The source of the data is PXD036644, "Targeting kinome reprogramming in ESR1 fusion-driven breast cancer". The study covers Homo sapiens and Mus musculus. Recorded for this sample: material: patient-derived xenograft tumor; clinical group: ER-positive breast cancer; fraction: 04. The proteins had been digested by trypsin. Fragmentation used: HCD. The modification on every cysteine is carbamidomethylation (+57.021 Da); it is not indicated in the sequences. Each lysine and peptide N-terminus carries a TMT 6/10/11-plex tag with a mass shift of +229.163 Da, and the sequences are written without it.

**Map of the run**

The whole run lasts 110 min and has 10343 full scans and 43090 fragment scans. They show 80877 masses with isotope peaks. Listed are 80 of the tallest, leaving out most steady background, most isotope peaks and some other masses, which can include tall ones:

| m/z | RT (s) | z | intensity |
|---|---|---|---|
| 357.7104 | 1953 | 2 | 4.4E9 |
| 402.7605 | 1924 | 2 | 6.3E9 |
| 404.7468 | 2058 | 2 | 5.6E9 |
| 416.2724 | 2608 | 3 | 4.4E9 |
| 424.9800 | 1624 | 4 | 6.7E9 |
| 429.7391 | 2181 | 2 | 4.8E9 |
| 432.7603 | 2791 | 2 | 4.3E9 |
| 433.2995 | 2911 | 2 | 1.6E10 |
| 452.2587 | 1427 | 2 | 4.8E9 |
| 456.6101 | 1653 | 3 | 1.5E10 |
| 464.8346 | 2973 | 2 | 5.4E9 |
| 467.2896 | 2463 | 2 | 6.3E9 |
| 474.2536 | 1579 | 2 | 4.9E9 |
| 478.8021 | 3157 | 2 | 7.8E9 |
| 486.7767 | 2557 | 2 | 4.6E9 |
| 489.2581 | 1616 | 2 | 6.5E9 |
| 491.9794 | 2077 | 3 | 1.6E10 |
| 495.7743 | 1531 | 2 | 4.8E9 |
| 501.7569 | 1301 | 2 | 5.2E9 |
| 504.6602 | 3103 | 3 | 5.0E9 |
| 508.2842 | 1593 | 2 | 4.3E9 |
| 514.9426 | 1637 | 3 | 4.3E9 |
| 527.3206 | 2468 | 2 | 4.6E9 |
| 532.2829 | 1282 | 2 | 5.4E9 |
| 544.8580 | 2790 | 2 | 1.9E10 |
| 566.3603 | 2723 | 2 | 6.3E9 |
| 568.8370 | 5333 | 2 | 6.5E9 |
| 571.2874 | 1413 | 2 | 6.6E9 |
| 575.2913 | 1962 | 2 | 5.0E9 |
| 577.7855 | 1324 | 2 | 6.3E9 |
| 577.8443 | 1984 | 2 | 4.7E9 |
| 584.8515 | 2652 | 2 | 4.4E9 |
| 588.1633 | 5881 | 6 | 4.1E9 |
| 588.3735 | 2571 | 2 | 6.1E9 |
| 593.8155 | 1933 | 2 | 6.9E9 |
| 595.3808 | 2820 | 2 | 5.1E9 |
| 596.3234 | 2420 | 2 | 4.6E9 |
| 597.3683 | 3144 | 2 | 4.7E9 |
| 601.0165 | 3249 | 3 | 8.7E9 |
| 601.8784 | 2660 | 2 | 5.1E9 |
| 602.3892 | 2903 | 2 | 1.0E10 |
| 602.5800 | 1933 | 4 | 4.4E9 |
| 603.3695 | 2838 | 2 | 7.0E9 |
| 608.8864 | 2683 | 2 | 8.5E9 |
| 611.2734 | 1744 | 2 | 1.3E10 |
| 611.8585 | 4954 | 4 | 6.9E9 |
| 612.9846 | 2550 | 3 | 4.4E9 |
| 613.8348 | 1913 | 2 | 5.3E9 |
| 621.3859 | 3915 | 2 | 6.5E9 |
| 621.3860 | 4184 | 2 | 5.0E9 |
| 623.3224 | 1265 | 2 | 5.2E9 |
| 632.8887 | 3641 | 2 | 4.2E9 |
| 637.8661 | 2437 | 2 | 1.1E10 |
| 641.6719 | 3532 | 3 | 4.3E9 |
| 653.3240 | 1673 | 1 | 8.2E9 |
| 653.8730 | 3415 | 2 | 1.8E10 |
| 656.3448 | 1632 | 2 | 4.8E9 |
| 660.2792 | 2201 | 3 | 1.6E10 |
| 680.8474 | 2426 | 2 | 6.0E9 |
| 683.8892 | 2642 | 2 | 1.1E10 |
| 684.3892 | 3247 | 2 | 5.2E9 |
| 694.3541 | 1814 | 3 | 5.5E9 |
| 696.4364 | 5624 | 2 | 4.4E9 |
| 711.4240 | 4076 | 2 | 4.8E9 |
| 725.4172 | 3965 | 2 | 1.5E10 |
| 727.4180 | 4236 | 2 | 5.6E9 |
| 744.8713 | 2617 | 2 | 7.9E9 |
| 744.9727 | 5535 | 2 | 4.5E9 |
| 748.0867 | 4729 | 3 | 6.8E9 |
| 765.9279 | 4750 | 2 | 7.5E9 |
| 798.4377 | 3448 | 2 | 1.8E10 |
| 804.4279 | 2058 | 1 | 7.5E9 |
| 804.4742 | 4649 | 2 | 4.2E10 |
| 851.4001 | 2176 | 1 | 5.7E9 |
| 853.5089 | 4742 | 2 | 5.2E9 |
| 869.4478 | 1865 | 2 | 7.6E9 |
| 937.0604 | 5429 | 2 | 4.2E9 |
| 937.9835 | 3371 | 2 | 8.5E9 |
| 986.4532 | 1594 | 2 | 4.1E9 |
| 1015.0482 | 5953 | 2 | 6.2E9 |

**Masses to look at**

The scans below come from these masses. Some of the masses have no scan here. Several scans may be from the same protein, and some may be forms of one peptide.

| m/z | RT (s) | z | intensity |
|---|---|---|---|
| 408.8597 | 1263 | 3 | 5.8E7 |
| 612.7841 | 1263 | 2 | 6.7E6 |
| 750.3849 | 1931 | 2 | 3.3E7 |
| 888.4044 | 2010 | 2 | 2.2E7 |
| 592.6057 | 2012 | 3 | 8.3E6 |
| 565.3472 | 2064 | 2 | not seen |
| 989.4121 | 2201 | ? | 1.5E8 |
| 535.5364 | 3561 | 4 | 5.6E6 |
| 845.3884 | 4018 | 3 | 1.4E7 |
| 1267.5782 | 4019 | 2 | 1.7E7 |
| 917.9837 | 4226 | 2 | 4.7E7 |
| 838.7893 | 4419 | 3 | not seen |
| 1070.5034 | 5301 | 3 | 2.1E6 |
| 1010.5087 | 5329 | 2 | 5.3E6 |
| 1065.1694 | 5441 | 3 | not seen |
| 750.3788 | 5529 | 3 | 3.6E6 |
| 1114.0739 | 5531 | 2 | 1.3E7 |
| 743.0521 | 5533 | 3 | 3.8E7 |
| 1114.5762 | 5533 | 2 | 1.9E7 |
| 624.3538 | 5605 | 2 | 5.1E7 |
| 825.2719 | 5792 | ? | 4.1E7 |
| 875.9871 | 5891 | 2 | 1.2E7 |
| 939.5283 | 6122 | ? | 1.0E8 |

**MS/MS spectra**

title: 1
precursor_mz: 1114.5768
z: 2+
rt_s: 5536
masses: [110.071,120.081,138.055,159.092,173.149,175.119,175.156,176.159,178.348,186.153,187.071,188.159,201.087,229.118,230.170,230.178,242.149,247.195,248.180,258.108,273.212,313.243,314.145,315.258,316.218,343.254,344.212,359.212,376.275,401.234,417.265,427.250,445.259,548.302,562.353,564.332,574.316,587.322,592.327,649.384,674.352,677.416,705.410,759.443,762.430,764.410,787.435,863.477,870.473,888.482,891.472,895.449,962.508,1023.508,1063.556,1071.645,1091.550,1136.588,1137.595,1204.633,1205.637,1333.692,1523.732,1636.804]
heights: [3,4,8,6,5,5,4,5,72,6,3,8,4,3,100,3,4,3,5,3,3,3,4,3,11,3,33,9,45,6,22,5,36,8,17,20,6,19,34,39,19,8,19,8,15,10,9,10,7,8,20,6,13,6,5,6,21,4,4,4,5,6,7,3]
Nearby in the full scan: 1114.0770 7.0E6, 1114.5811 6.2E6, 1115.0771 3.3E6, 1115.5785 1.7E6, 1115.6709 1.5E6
Peak identities: y1 +K 376.275; y2 +W 562.353; y3 +S 649.384; y4 +D 764.410; y5 +M 895.449; y6 +Q 1023.508; y7 +I 1136.588; b1 +N 344.212; b2 +T 445.259; b3 +F 592.327; b4 +L 705.410; b5 +G 762.430; b6 +E 891.472; b7 +A 962.508; b8 +E 1091.550; b9 +I 1204.633; b2-H2O 427.250; b3-H2O 574.316; a1 316.218; a2 417.265; a3 564.332; a4 677.416; a6 863.477; a8 1063.556; int. GE 187.071; int. EA 201.087; int. IQ 242.149; int. GEA 258.108; Imm-F 120.081; Imm-W 159.092; whole tag 230.170; y7 isotope 1137.595; b9 isotope 1205.637
Call: NTFLGEAEIQMDSWK with an M+1 precursor (0.99)
Protein: Synaptotagmin-like protein 4 (SYTL4, Q96C24, Homo sapiens)

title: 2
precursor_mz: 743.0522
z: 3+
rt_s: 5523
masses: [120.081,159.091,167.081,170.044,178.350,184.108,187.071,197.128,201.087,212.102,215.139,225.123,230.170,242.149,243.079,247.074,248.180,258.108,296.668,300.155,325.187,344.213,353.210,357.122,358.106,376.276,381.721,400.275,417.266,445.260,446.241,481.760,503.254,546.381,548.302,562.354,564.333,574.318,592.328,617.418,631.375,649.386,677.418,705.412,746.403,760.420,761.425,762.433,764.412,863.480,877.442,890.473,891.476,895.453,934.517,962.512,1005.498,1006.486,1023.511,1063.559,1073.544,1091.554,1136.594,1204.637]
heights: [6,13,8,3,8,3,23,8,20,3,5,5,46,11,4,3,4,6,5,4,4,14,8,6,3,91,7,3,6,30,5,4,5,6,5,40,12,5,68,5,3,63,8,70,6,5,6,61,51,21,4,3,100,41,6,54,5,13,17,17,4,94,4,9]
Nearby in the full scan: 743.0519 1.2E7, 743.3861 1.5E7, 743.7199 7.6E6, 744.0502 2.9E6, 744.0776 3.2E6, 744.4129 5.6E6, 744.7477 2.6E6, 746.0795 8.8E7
Peak identities: y1 +K 376.276; y2 +W 562.354; y3 +S 649.386; y4 +D 764.412; y5 +M 895.453; y6 +Q 1023.511; y7 +I 1136.594; b1 +N 344.213; b2 +T 445.260; b3 +F 592.328; b4 +L 705.412; b5 +G 762.433; b6 +E 891.476; b7 +A 962.512; b8 +E 1091.554; b9 +I 1204.637; y3-H2O 631.375; y4-H2O 746.403; y5-H2O 877.442; y6-H2O 1005.498; y6-NH3 1006.486; y6-H2O 2+ 503.254; b3-H2O 574.318; b8-H2O 1073.544; a2 417.266; a3 564.333; a4 677.418; a6 863.480; a7 934.517; a8 1063.559; int. GE 187.071; int. EA 201.087; int. IQ 242.149; int. MD 247.074; int. GEA 258.108; int. LGE 300.155; Imm-F 120.081; Imm-W 159.091; whole tag 230.170
Call: NTFLGEAEIQMDSWK (0.99)
Protein: Synaptotagmin-like protein 4 (SYTL4, Q96C24, Homo sapiens)

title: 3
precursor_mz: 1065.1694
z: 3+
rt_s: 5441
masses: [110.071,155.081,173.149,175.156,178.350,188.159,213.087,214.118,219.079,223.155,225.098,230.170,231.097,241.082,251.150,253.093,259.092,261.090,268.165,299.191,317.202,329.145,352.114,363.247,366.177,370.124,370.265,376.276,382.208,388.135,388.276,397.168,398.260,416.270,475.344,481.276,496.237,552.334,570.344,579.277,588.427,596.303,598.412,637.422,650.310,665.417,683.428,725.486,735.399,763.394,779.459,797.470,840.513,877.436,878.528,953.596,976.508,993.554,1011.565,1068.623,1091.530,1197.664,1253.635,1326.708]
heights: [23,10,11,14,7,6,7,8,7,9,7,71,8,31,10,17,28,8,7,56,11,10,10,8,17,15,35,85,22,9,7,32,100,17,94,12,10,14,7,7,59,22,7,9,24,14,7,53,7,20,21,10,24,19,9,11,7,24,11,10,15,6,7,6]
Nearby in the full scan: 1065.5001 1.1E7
Peak identities: y1 +K 376.276; y2 +V 475.344; y3 +L 588.427; y4 +H 725.486; y4 2+ 363.247; y5 +D 840.513; y6 +I 953.596; y7 +D 1068.623; y8 +E 1197.664; y9 +E 1326.708; b1 +S(+79.97) 397.168; b2 +V 496.237; b4 +PG 650.310; b5 +L 763.394; b6 +N 877.436; b7 +V 976.508; b8 +D 1091.530; b2-H3PO4 398.260; b4-H3PO4 552.334; b5-H3PO4 665.417; b6-H3PO4 779.459; b7-H3PO4 878.528; b8-H3PO4 993.554; b10-H3PO4 1253.635; a5 735.399; int. PG 155.081; int. NV 214.118; int. HL-CO 223.155; int. DH-CO 225.098; int. EE-CO 231.097; int. EE-H2O 241.082; int. HL 251.150; int. DH 253.093; int. EE 259.092; int. ME 261.090; int. PGL 268.165; int. NVD 329.145; int. IDH 366.177; int. EEE-H2O 370.124; int. PGLN 382.208; int. EEE 388.135; int. PGLNV 481.276; int. PGLNVD 596.303; Imm-H 110.071; whole tag 230.170
Call: S(+79.97)VPGLNVDMEEEEEEEDIDHLVK (0.98)
Protein: Synaptotagmin-like protein 4 (SYTL4, Q96C24, Homo sapiens)

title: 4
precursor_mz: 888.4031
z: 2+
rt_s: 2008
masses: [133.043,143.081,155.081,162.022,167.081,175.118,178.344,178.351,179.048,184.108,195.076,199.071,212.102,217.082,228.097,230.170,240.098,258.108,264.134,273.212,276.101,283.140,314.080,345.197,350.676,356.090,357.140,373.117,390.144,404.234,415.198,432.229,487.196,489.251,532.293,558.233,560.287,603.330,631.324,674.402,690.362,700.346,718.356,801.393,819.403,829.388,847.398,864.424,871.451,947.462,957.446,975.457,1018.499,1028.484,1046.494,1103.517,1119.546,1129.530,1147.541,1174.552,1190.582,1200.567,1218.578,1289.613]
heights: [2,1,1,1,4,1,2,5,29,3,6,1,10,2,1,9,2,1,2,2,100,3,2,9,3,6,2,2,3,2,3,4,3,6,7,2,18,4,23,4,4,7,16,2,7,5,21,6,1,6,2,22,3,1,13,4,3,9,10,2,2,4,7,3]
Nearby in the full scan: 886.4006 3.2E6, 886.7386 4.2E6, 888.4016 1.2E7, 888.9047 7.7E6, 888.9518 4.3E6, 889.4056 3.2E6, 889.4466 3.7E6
Peak identities: y1 +C 179.048; y2 +P 276.101; y3 +N 390.144; y4 +P 487.196; y5 +A 558.233; b1 +D 345.197; b2 +S 432.229; b3 +G 489.251; b4 +A 560.287; b5 +A 631.324; b6 +S 718.356; b7 +E 847.398; b8 +Q 975.457; b9 +A 1046.494; b10 +T 1147.541; b11 +A 1218.578; b12 +A 1289.613; y3-NH3 373.117; b6-H2O 700.346; b7-H2O 829.388; b8-H2O 957.446; b9-H2O 1028.484; b10-H2O 1129.530; b11-H2O 1200.567; a2 404.234; a4 532.293; a5 603.330; a6 690.362; a7 819.403; a8 947.462; a9 1018.499; a10 1119.546; a11 1190.582; int. AA 143.081; int. PN-CO 184.108; int. SE-H2O 199.071; int. PN 212.102; int. SE 217.082; int. EQ-H2O 240.098; int. EQ 258.108; int. APN 283.140; Imm-C(cam) 133.043; whole tag 230.170
Call: DSGAASEQATAAPNPC (0.99)
Protein: Lipase maturation factor 2 (LMF2, Q9BU23, Homo sapiens)

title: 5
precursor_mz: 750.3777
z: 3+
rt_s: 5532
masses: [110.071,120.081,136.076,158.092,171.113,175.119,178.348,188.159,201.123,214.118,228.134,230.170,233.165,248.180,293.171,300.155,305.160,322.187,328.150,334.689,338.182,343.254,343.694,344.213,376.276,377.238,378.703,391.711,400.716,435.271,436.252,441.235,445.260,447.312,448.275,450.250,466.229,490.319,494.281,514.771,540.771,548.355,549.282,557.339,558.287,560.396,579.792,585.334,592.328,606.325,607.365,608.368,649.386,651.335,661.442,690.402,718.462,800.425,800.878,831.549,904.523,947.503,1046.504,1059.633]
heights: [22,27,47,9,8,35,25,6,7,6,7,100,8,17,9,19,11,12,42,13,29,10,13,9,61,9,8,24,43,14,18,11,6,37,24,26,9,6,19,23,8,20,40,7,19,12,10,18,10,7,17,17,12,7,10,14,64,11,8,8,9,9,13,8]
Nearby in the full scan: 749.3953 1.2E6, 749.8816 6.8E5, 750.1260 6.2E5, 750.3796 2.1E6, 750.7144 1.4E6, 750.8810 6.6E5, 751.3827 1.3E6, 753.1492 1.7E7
Peak identities: none
Call: unassigned

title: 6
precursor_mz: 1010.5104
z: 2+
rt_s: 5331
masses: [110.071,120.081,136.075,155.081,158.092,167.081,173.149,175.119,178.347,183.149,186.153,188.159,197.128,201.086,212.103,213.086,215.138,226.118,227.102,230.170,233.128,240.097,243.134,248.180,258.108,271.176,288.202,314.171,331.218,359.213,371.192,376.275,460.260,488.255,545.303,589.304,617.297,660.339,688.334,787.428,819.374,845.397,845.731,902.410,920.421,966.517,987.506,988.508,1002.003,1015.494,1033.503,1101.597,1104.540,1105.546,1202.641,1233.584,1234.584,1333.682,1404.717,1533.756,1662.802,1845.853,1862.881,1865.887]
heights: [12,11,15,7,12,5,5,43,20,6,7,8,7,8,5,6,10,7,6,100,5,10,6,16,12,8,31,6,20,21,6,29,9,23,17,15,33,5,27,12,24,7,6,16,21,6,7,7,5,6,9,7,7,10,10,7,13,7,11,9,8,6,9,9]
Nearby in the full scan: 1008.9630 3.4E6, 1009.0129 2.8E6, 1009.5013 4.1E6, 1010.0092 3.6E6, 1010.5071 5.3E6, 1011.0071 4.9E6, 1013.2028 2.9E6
Peak identities: y1 +R 175.119; y2 +I 288.202; y4 +QE 545.303; y6 +LE 787.428; y8 +AE 987.506; b1 +E 359.213; b2 +E 488.255; b3 +E 617.297; b4 +A 688.334; b5 +M 819.374; b6 +T 920.421; b7 +L 1033.503; b8 +A 1104.540; b9 +E 1233.584; y1-NH3 158.092; y2-NH3 271.176; b6-H2O 902.410; b7-H2O 1015.494; a1 331.218; a2 460.260; a3 589.304; a4 660.339; int. TL-H2O 197.128; int. EA 201.086; int. TL 215.138; int. EQ-H2O 240.097; int. EL 243.134; int. EQ 258.108; int. LAE 314.171; int. LEQ 371.192; whole tag 230.170; y8 isotope 988.508
Call: EEEAMTLAELEQEIR (0.99)
Protein: Multimerin-2 (Mmrn2, A6H6E2, Mus musculus)

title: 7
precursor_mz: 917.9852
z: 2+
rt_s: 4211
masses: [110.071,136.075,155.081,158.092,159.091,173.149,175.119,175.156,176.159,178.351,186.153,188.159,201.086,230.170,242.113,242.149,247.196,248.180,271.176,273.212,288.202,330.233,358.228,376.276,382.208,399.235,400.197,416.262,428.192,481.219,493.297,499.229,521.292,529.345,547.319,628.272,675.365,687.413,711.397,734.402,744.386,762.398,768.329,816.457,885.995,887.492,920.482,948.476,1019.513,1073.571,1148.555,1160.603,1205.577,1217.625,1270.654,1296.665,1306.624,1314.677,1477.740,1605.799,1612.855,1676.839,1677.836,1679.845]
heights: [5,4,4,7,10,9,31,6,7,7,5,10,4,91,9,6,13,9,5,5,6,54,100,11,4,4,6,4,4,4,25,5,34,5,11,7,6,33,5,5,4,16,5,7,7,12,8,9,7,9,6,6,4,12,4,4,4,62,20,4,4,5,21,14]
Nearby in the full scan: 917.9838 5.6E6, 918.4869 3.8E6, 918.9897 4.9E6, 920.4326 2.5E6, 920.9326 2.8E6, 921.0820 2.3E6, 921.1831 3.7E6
Peak identities: y1 +R 175.119; y2 +L 288.202; y3 +Q 416.262; y4 +L 529.345; y6 +GT 687.413; y7 +E 816.457; y8 +A 887.492; y9 +W 1073.571; y10 +S 1160.603; y11 +G 1217.625; y12 +P 1314.677; y13 +Y 1477.740; b1 +Q 358.228; b2 +Y 521.292; b4 +PG 675.365; b5 +S 762.398; b6 +W 948.476; b7 +A 1019.513; b8 +E 1148.555; b9 +G 1205.577; b10 +T 1306.624; y1-NH3 158.092; y2-NH3 271.176; y3-NH3 399.235; y12-H2O 1296.665; b5-H2O 744.386; a1 330.233; a2 493.297; a5 734.402; a6 920.482; int. PG 155.081; int. AE 201.086; int. PGS 242.113; int. LQ 242.149; int. PGSW 428.192; int. PGSWA 499.229; int. PGSWAE 628.272; Imm-Y 136.075; Imm-W 159.091; whole tag 230.170
Call: QYPGSWAEGTLQLR (0.99)
Protein: Synaptotagmin-like protein 4 (SYTL4, Q96C24, Homo sapiens)

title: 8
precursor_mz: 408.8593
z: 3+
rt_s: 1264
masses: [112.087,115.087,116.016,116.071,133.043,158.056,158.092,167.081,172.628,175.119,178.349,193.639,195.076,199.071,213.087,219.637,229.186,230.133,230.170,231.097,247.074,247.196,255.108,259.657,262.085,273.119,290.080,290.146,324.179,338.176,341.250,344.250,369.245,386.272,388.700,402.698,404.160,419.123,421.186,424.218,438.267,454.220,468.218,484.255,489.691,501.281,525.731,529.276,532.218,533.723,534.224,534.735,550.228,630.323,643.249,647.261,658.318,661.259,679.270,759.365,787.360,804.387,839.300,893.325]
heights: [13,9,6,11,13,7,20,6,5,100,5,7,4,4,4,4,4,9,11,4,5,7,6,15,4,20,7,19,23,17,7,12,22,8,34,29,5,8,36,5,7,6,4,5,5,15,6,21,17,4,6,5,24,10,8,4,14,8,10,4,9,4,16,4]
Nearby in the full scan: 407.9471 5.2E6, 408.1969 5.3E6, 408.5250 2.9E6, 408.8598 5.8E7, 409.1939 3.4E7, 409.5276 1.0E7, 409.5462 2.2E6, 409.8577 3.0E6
Peak identities: y1 +R 175.119; y2 +D 290.146; y3 +M 421.186; y4 +E 550.228; y5 +E 679.270; y6 +C 839.300; b1 +R 386.272; b1 2+ 193.639; b3 2+ +CE 338.176; b4 +E 804.387; b4 2+ 402.698; b5 2+ +M 468.218; b6 2+ +D 525.731; y1-NH3 158.092; y2-NH3 273.119; y3-NH3 404.160; y4-H2O 532.218; y5-H2O 661.259; b2-NH3 529.276; b3-NH3 658.318; b4-NH3 787.360; int. MD 247.074; int. CE-CO 262.085; int. CE 290.080; int. CEE 419.123; Imm-R-NH3 112.087; Imm-C(cam) 133.043; whole tag 230.170
Call: RCEEMDR (0.99)
Protein: V-type proton ATPase 116 kDa subunit a 1 (ATP6V0A1, Q93050, Homo sapiens)

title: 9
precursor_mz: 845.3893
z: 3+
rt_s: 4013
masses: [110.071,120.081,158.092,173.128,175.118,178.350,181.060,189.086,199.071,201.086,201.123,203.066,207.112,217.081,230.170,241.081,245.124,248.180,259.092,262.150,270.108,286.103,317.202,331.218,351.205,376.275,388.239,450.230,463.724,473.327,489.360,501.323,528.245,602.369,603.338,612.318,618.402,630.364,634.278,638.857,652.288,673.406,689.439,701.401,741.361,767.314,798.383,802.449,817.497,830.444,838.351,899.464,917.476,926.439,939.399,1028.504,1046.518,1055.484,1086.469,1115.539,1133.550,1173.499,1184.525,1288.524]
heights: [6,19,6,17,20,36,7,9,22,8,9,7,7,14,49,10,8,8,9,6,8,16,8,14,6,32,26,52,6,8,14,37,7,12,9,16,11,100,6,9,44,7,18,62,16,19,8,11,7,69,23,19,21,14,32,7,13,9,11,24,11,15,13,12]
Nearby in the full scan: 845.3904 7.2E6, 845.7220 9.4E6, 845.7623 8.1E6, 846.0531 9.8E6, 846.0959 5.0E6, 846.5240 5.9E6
Peak identities: y1 +R 175.118; y2 +S 262.150; y4 +ST 450.230; y6 +SD 652.288; y7 +D 767.314; y8 +A 838.351; y9 +T 939.399; y10 +F 1086.469; y11 +S 1173.499; y12 +D 1288.524; b1 +S 317.202; b2 +A 388.239; b3 +L 501.323; b4 +E 630.364; b5 +A 701.401; b6 +E 830.444; b7 +S 917.476; b8 +E 1046.518; b9 +S 1133.550; y1-NH3 158.092; y2-NH3 245.124; y6-H2O 634.278; b7-H2O 899.464; b8-H2O 1028.504; b9-H2O 1115.539; a3 473.327; a4 602.369; a5 673.406; a6 802.449; int. SL-CO 173.128; int. ST 189.086; int. ES-H2O 199.071; int. EA 201.086; int. SL 201.123; int. DS 203.066; int. ES 217.081; Imm-F 120.081; whole tag 230.170
Call: SALEAESESLDSFTADSDSTSR (0.99)
Protein: Synaptotagmin-like protein 4 (SYTL4, Q96C24, Homo sapiens)

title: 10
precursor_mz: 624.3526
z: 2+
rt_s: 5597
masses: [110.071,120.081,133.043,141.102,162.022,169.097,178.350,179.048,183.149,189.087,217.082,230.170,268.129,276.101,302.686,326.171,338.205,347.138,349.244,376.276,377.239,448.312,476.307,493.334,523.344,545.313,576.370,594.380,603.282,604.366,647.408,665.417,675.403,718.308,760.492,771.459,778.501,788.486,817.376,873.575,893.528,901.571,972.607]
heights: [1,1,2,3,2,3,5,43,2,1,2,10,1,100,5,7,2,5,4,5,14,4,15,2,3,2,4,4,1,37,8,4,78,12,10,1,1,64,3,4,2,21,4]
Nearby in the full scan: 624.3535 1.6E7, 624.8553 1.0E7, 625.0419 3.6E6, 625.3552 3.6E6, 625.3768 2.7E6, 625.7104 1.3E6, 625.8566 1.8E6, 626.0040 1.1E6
Peak identities: y1 +C 179.048; y2 +P 276.101; y3 +A 347.138; b1 +F 377.239; b2 +V 476.307; b3 +Q 604.366; b4 +A 675.403; b5 +L 788.486; b6 +L 901.571; b7 +A 972.607; b5-NH3 771.459; a1 349.244; a2 448.312; a3 576.370; a4 647.408; a5 760.492; a6 873.575; int. AP-CO 141.102; int. AP 169.097; Imm-F 120.081; Imm-C(cam) 133.043; whole tag 230.170
Call: FVQALLAPC (0.99)
Protein: Lipase maturation factor 2 (LMF2, Q9BU23, Homo sapiens)

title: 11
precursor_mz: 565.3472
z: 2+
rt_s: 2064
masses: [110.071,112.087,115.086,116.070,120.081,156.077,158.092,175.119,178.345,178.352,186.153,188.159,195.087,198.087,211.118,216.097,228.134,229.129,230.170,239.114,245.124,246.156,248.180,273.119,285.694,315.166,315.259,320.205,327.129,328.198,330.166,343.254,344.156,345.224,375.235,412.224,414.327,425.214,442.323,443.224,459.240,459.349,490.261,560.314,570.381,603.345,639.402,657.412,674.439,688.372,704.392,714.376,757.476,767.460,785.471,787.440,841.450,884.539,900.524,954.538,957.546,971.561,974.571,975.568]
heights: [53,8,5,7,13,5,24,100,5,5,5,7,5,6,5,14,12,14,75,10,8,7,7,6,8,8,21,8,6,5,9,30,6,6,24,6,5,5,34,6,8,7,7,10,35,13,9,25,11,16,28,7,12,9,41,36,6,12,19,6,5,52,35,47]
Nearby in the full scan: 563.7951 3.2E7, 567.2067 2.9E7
Peak identities: y1 +R 175.119; y2 +A 246.156; y3 +V 345.224; y5 +SQ 560.314; y6 +Q 688.372; y7 +V 787.440; b1 +L 343.254; b2 +V 442.323; b3 +Q 570.381; b4 +S 657.412; b5 +Q 785.471; b6 +V 884.539; y1-NH3 158.092; y2-NH3 229.129; y3-NH3 328.198; b4-H2O 639.402; b5-H2O 767.460; a1 315.259; a2 414.327; a5 757.476; int. QS-H2O 198.087; int. QS 216.097; int. VQ 228.134; int. VQS 315.166; int. QSQ 344.156; int. VQSQ 443.224; Imm-R-NH3 112.087; whole tag 230.170
Call: LVQSQVAR (0.99)
Protein: Lipase maturation factor 2 (LMF2, Q9BU23, Homo sapiens)

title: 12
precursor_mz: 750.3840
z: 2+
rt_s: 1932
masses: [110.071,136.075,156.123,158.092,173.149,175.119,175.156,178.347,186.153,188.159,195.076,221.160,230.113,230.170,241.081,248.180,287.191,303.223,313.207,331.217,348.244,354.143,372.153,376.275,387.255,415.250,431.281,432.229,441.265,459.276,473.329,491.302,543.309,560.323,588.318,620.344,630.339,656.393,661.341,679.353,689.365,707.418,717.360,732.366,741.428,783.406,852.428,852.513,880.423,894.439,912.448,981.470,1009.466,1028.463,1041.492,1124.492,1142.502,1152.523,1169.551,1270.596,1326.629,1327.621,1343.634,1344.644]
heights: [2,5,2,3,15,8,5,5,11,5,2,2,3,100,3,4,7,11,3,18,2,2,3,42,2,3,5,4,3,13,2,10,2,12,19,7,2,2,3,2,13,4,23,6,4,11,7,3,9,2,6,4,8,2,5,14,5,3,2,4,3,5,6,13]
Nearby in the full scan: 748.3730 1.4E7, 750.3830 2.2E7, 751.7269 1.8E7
Peak identities: y1 +K 376.275; y2 +D 491.302; y3 +E 620.344; y4 +Y 783.406; y5 +E 912.448; y6 +E 1041.492; y7 +Q 1169.551; b1 +T 331.217; b2 +Q 459.276; b3 +E 588.318; b4 +E 717.360; b5 +Y 880.423; b6 +E 1009.466; b7 +D 1124.492; y5-H2O 894.439; y7-NH3 1152.523; b2-H2O 441.265; a1 303.223; a2 431.281; a3 560.323; a4 689.365; a5 852.428; a6 981.470; Imm-Y 136.075; whole tag 230.170
Call: TQEEYEDK (0.99)
Protein: Versican core protein (VCAN, P13611, Homo sapiens)

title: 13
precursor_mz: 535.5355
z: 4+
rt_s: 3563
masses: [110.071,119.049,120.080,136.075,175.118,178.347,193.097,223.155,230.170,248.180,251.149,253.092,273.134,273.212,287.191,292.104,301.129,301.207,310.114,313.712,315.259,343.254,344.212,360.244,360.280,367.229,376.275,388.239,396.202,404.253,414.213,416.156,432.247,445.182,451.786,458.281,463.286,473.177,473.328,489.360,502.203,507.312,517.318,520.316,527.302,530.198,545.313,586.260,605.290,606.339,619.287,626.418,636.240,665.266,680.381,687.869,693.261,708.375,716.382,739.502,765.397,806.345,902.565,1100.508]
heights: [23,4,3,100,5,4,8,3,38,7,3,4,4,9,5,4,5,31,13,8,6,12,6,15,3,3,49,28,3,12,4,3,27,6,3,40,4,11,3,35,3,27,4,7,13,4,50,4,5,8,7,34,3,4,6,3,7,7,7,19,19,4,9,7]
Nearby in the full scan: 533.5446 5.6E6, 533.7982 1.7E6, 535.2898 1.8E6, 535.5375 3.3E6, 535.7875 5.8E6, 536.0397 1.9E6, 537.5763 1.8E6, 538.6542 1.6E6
Peak identities: y1 +K 376.275; y2 +I 489.360; y3 +H 626.418; y3 2+ 313.712; y4 +I 739.502; y5 +Y 902.565; y5 2+ 451.786; y6 2+ +H 520.316; y8 2+ +GD 606.339; y9 2+ +Y 687.869; y10 2+ +G 716.382; b1 +I 343.254; b2 +N(+0.98) 458.281; b3 +S 545.313; b4 +Y 708.375; b5 +G 765.397; b8 +YGD 1100.508; b9 2+ +H 619.287; b3-H2O 527.302; a1 315.259; a3 517.318; a4 680.381; int. IH-CO 223.155; int. IH 251.149; int. DH 253.092; int. HY-CO 273.134; int. HY 301.129; int. GDH 310.114; int. HYI 414.213; int. DHY 416.156; int. YGDH 473.177; Imm-H 110.071; Imm-Y 136.075; whole tag 230.170
Call: IN(+0.98)SYGYGDHYIHIK (0.99)
Protein: DnaJ homolog subfamily A member 3, mitochondrial (DNAJA3, Q96EY1, Homo sapiens)

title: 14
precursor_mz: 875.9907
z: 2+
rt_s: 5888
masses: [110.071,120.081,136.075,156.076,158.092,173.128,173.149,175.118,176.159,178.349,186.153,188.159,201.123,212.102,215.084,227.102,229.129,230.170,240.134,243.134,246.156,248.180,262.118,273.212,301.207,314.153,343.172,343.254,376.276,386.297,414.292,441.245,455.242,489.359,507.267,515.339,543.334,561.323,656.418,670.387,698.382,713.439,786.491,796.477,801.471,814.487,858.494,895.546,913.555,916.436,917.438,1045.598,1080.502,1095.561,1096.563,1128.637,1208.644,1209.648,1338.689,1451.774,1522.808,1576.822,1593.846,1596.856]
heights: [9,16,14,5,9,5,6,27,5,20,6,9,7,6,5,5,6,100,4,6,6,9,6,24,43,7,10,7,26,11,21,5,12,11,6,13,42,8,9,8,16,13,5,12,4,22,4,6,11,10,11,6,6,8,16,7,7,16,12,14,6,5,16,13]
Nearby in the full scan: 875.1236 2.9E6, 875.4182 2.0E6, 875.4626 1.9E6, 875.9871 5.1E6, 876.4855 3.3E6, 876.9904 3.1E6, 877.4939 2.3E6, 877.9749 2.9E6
Peak identities: y1 +R 175.118; y2 +A 246.156; y4 +FN 507.267; y10 1095.561; y11 +L 1208.644; b1 +A 301.207; b2 +L 414.292; b3 +E 543.334; b4 +L 656.418; b5 +G 713.439; b6 +T 814.487; b7 +V 913.555; y1-NH3 158.092; y2-NH3 229.129; y3-NH3 343.172; b6-H2O 796.477; b7-H2O 895.546; a1 273.212; a2 386.297; a3 515.339; a6 786.491; int. TV-CO 173.128; int. TV 201.123; int. LE 243.134; int. FN 262.118; Imm-F 120.081; whole tag 230.170
Call: ALELGTVMTVFNAR (0.99)
Protein: 1-phosphatidylinositol 4,5-bisphosphate phosphodiesterase gamma-2 (Plcg2, Q8CIH5, Mus musculus)

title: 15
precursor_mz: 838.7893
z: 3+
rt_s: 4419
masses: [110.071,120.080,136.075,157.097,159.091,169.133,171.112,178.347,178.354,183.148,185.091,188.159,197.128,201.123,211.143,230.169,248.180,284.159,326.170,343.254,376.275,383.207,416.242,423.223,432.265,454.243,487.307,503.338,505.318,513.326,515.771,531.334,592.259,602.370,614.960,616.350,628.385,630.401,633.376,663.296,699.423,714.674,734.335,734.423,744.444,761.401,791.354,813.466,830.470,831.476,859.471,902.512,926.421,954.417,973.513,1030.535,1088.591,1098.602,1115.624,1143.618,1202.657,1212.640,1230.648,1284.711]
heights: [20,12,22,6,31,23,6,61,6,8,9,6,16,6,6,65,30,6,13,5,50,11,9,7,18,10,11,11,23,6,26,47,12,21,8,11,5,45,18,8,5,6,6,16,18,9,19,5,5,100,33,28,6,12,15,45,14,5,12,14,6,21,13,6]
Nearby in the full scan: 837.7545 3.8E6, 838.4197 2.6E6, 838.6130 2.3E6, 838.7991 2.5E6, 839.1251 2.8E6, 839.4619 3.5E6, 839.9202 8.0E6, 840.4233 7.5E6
Peak identities: y1 +K 376.275; y2 +E 505.318; y3 +Q 633.376; y4 +T 734.423; y5 +P 831.476; y5 2+ 416.242; y6 +A 902.512; y7 +W 1088.591; y9 +PV 1284.711; b2 +TT 432.265; b3 +V 531.334; b4 +V 630.401; b5 +N 744.444; b6 +D 859.471; b7 +N 973.513; b8 +G 1030.535; b9 +L 1143.618; b10 +S 1230.648; y2-H2O 487.307; y3-NH3 616.350; y5-H2O 813.466; b3-H2O 513.326; b10-H2O 1212.640; a3 503.338; a9 1115.624; a10 1202.657; int. SP-CO 157.097; int. PV-CO 169.133; int. GL 171.112; int. SP 185.091; int. PV 197.128; int. TV 201.123; int. SPV 284.159; int. PVW 383.207; int. PVWA 454.243; Imm-W 159.091; whole tag 230.169
Call: TTVVNDNGLSPVWAPTQEK (0.99)
Protein: 1-phosphatidylinositol 4,5-bisphosphate phosphodiesterase gamma-2 (Plcg2, Q8CIH5, Mus musculus)

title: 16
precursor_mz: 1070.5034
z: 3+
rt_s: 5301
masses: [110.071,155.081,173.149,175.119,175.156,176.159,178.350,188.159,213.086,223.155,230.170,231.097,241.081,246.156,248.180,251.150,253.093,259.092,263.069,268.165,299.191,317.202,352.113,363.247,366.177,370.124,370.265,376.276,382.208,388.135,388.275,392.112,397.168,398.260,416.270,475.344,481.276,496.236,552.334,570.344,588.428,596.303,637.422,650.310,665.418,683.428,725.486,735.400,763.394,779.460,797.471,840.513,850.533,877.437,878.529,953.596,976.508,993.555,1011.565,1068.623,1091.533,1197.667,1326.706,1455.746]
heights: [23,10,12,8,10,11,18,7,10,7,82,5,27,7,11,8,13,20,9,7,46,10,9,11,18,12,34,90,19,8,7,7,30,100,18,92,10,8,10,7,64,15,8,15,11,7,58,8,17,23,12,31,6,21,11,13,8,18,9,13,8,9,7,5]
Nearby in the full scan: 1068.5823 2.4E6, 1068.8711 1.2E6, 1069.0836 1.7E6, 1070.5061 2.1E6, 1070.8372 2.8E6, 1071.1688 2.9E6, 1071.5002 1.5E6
Compared with scan 3, the neutral mass is about 16.00 Da heavier. Recurring here: that scan's y3, y4, y4 2+, y5, y6, y7, y8 and y9.
Peak identities: y1 +K 376.276; y2 +V 475.344; y3 +L 588.428; y4 +H 725.486; y4 2+ 363.247; y5 +D 840.513; y6 +I 953.596; y7 +D 1068.623; y8 +E 1197.667; y9 +E 1326.706; y10 +E 1455.746; b1 +S(+79.97) 397.168; b2 +V 496.236; b4 +PG 650.310; b5 +L 763.394; b6 +N 877.437; b7 +V 976.508; b8 +D 1091.533; b2-H3PO4 398.260; b4-H3PO4 552.334; b5-H3PO4 665.418; b6-H3PO4 779.460; b7-H3PO4 878.529; b8-H3PO4 993.555; a5 735.400; int. PG 155.081; int. HL-CO 223.155; int. EE-CO 231.097; int. EE-H2O 241.081; int. HL 251.150; int. DH 253.093; int. EE 259.092; int. DM(+15.99) 263.069; int. PGL 268.165; int. IDH 366.177; int. EEE-H2O 370.124; int. PGLN 382.208; int. EEE 388.135; int. DM(+15.99)E 392.112; int. PGLNV 481.276; int. PGLNVD 596.303; Imm-H 110.071; whole tag 230.170
Call: S(+79.97)VPGLNVDM(+15.99)EEEEEEEDIDHLVK (0.90)
Protein: Synaptotagmin-like protein 4 (SYTL4, Q96C24, Homo sapiens)

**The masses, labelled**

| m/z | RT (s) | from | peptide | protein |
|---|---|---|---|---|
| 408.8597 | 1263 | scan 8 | RCEEMDR | ATP6V0A1 |
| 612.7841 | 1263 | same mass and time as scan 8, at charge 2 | RCEEMDR | ATP6V0A1 |
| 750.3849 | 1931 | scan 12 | TQEEYEDK | VCAN |
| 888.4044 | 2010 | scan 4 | DSGAASEQATAAPNPC | LMF2 |
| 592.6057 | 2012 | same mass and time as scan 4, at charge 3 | DSGAASEQATAAPNPC | LMF2 |
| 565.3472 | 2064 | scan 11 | LVQSQVAR | LMF2 |
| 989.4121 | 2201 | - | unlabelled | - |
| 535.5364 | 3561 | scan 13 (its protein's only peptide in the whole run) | IN(+0.98)SYGYGDHYIHIK | DNAJA3 (rests on one peptide) |
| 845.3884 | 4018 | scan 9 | SALEAESESLDSFTADSDSTSR | SYTL4 |
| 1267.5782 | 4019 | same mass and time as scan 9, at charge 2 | SALEAESESLDSFTADSDSTSR | SYTL4 |
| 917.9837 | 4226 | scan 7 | QYPGSWAEGTLQLR | SYTL4 |
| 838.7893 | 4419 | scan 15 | TTVVNDNGLSPVWAPTQEK | Plcg2 |
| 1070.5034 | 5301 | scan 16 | S(+79.97)VPGLNVDM(+15.99)EEEEEEEDIDHLVK | SYTL4 |
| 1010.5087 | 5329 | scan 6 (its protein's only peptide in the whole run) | EEEAMTLAELEQEIR | Mmrn2 (rests on one peptide) |
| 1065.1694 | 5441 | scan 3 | S(+79.97)VPGLNVDMEEEEEEEDIDHLVK | SYTL4 |
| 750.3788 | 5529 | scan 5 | unlabelled | - |
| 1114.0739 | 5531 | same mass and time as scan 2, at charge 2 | NTFLGEAEIQMDSWK | SYTL4 |
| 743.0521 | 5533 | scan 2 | NTFLGEAEIQMDSWK | SYTL4 |
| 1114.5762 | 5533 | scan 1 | NTFLGEAEIQMDSWK with an M+1 precursor | SYTL4 |
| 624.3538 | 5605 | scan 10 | FVQALLAPC | LMF2 |
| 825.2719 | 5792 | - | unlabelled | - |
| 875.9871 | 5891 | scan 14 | ALELGTVMTVFNAR | Plcg2 |
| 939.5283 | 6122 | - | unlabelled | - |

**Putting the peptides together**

- Scans 1, 2, 3, 7, 9 and 16: 4 peptides of Synaptotagmin-like protein 4 (SYTL4, Q96C24, Homo sapiens). These scans cover residues 193-214, 296-318, 455-469 and 648-661 of its 671 residues.
- Scans 4, 10 and 11: 3 peptides of Lipase maturation factor 2 (LMF2, Q9BU23, Homo sapiens). These scans cover residues 539-546, 651-659 and 681-696 of its 707 residues.
- Scans 14 and 15: 2 peptides of 1-phosphatidylinositol 4,5-bisphosphate phosphodiesterase gamma-2 (Plcg2, Q8CIH5, Mus musculus). These scans cover residues 21-34 and 1101-1119 of its 1265 residues.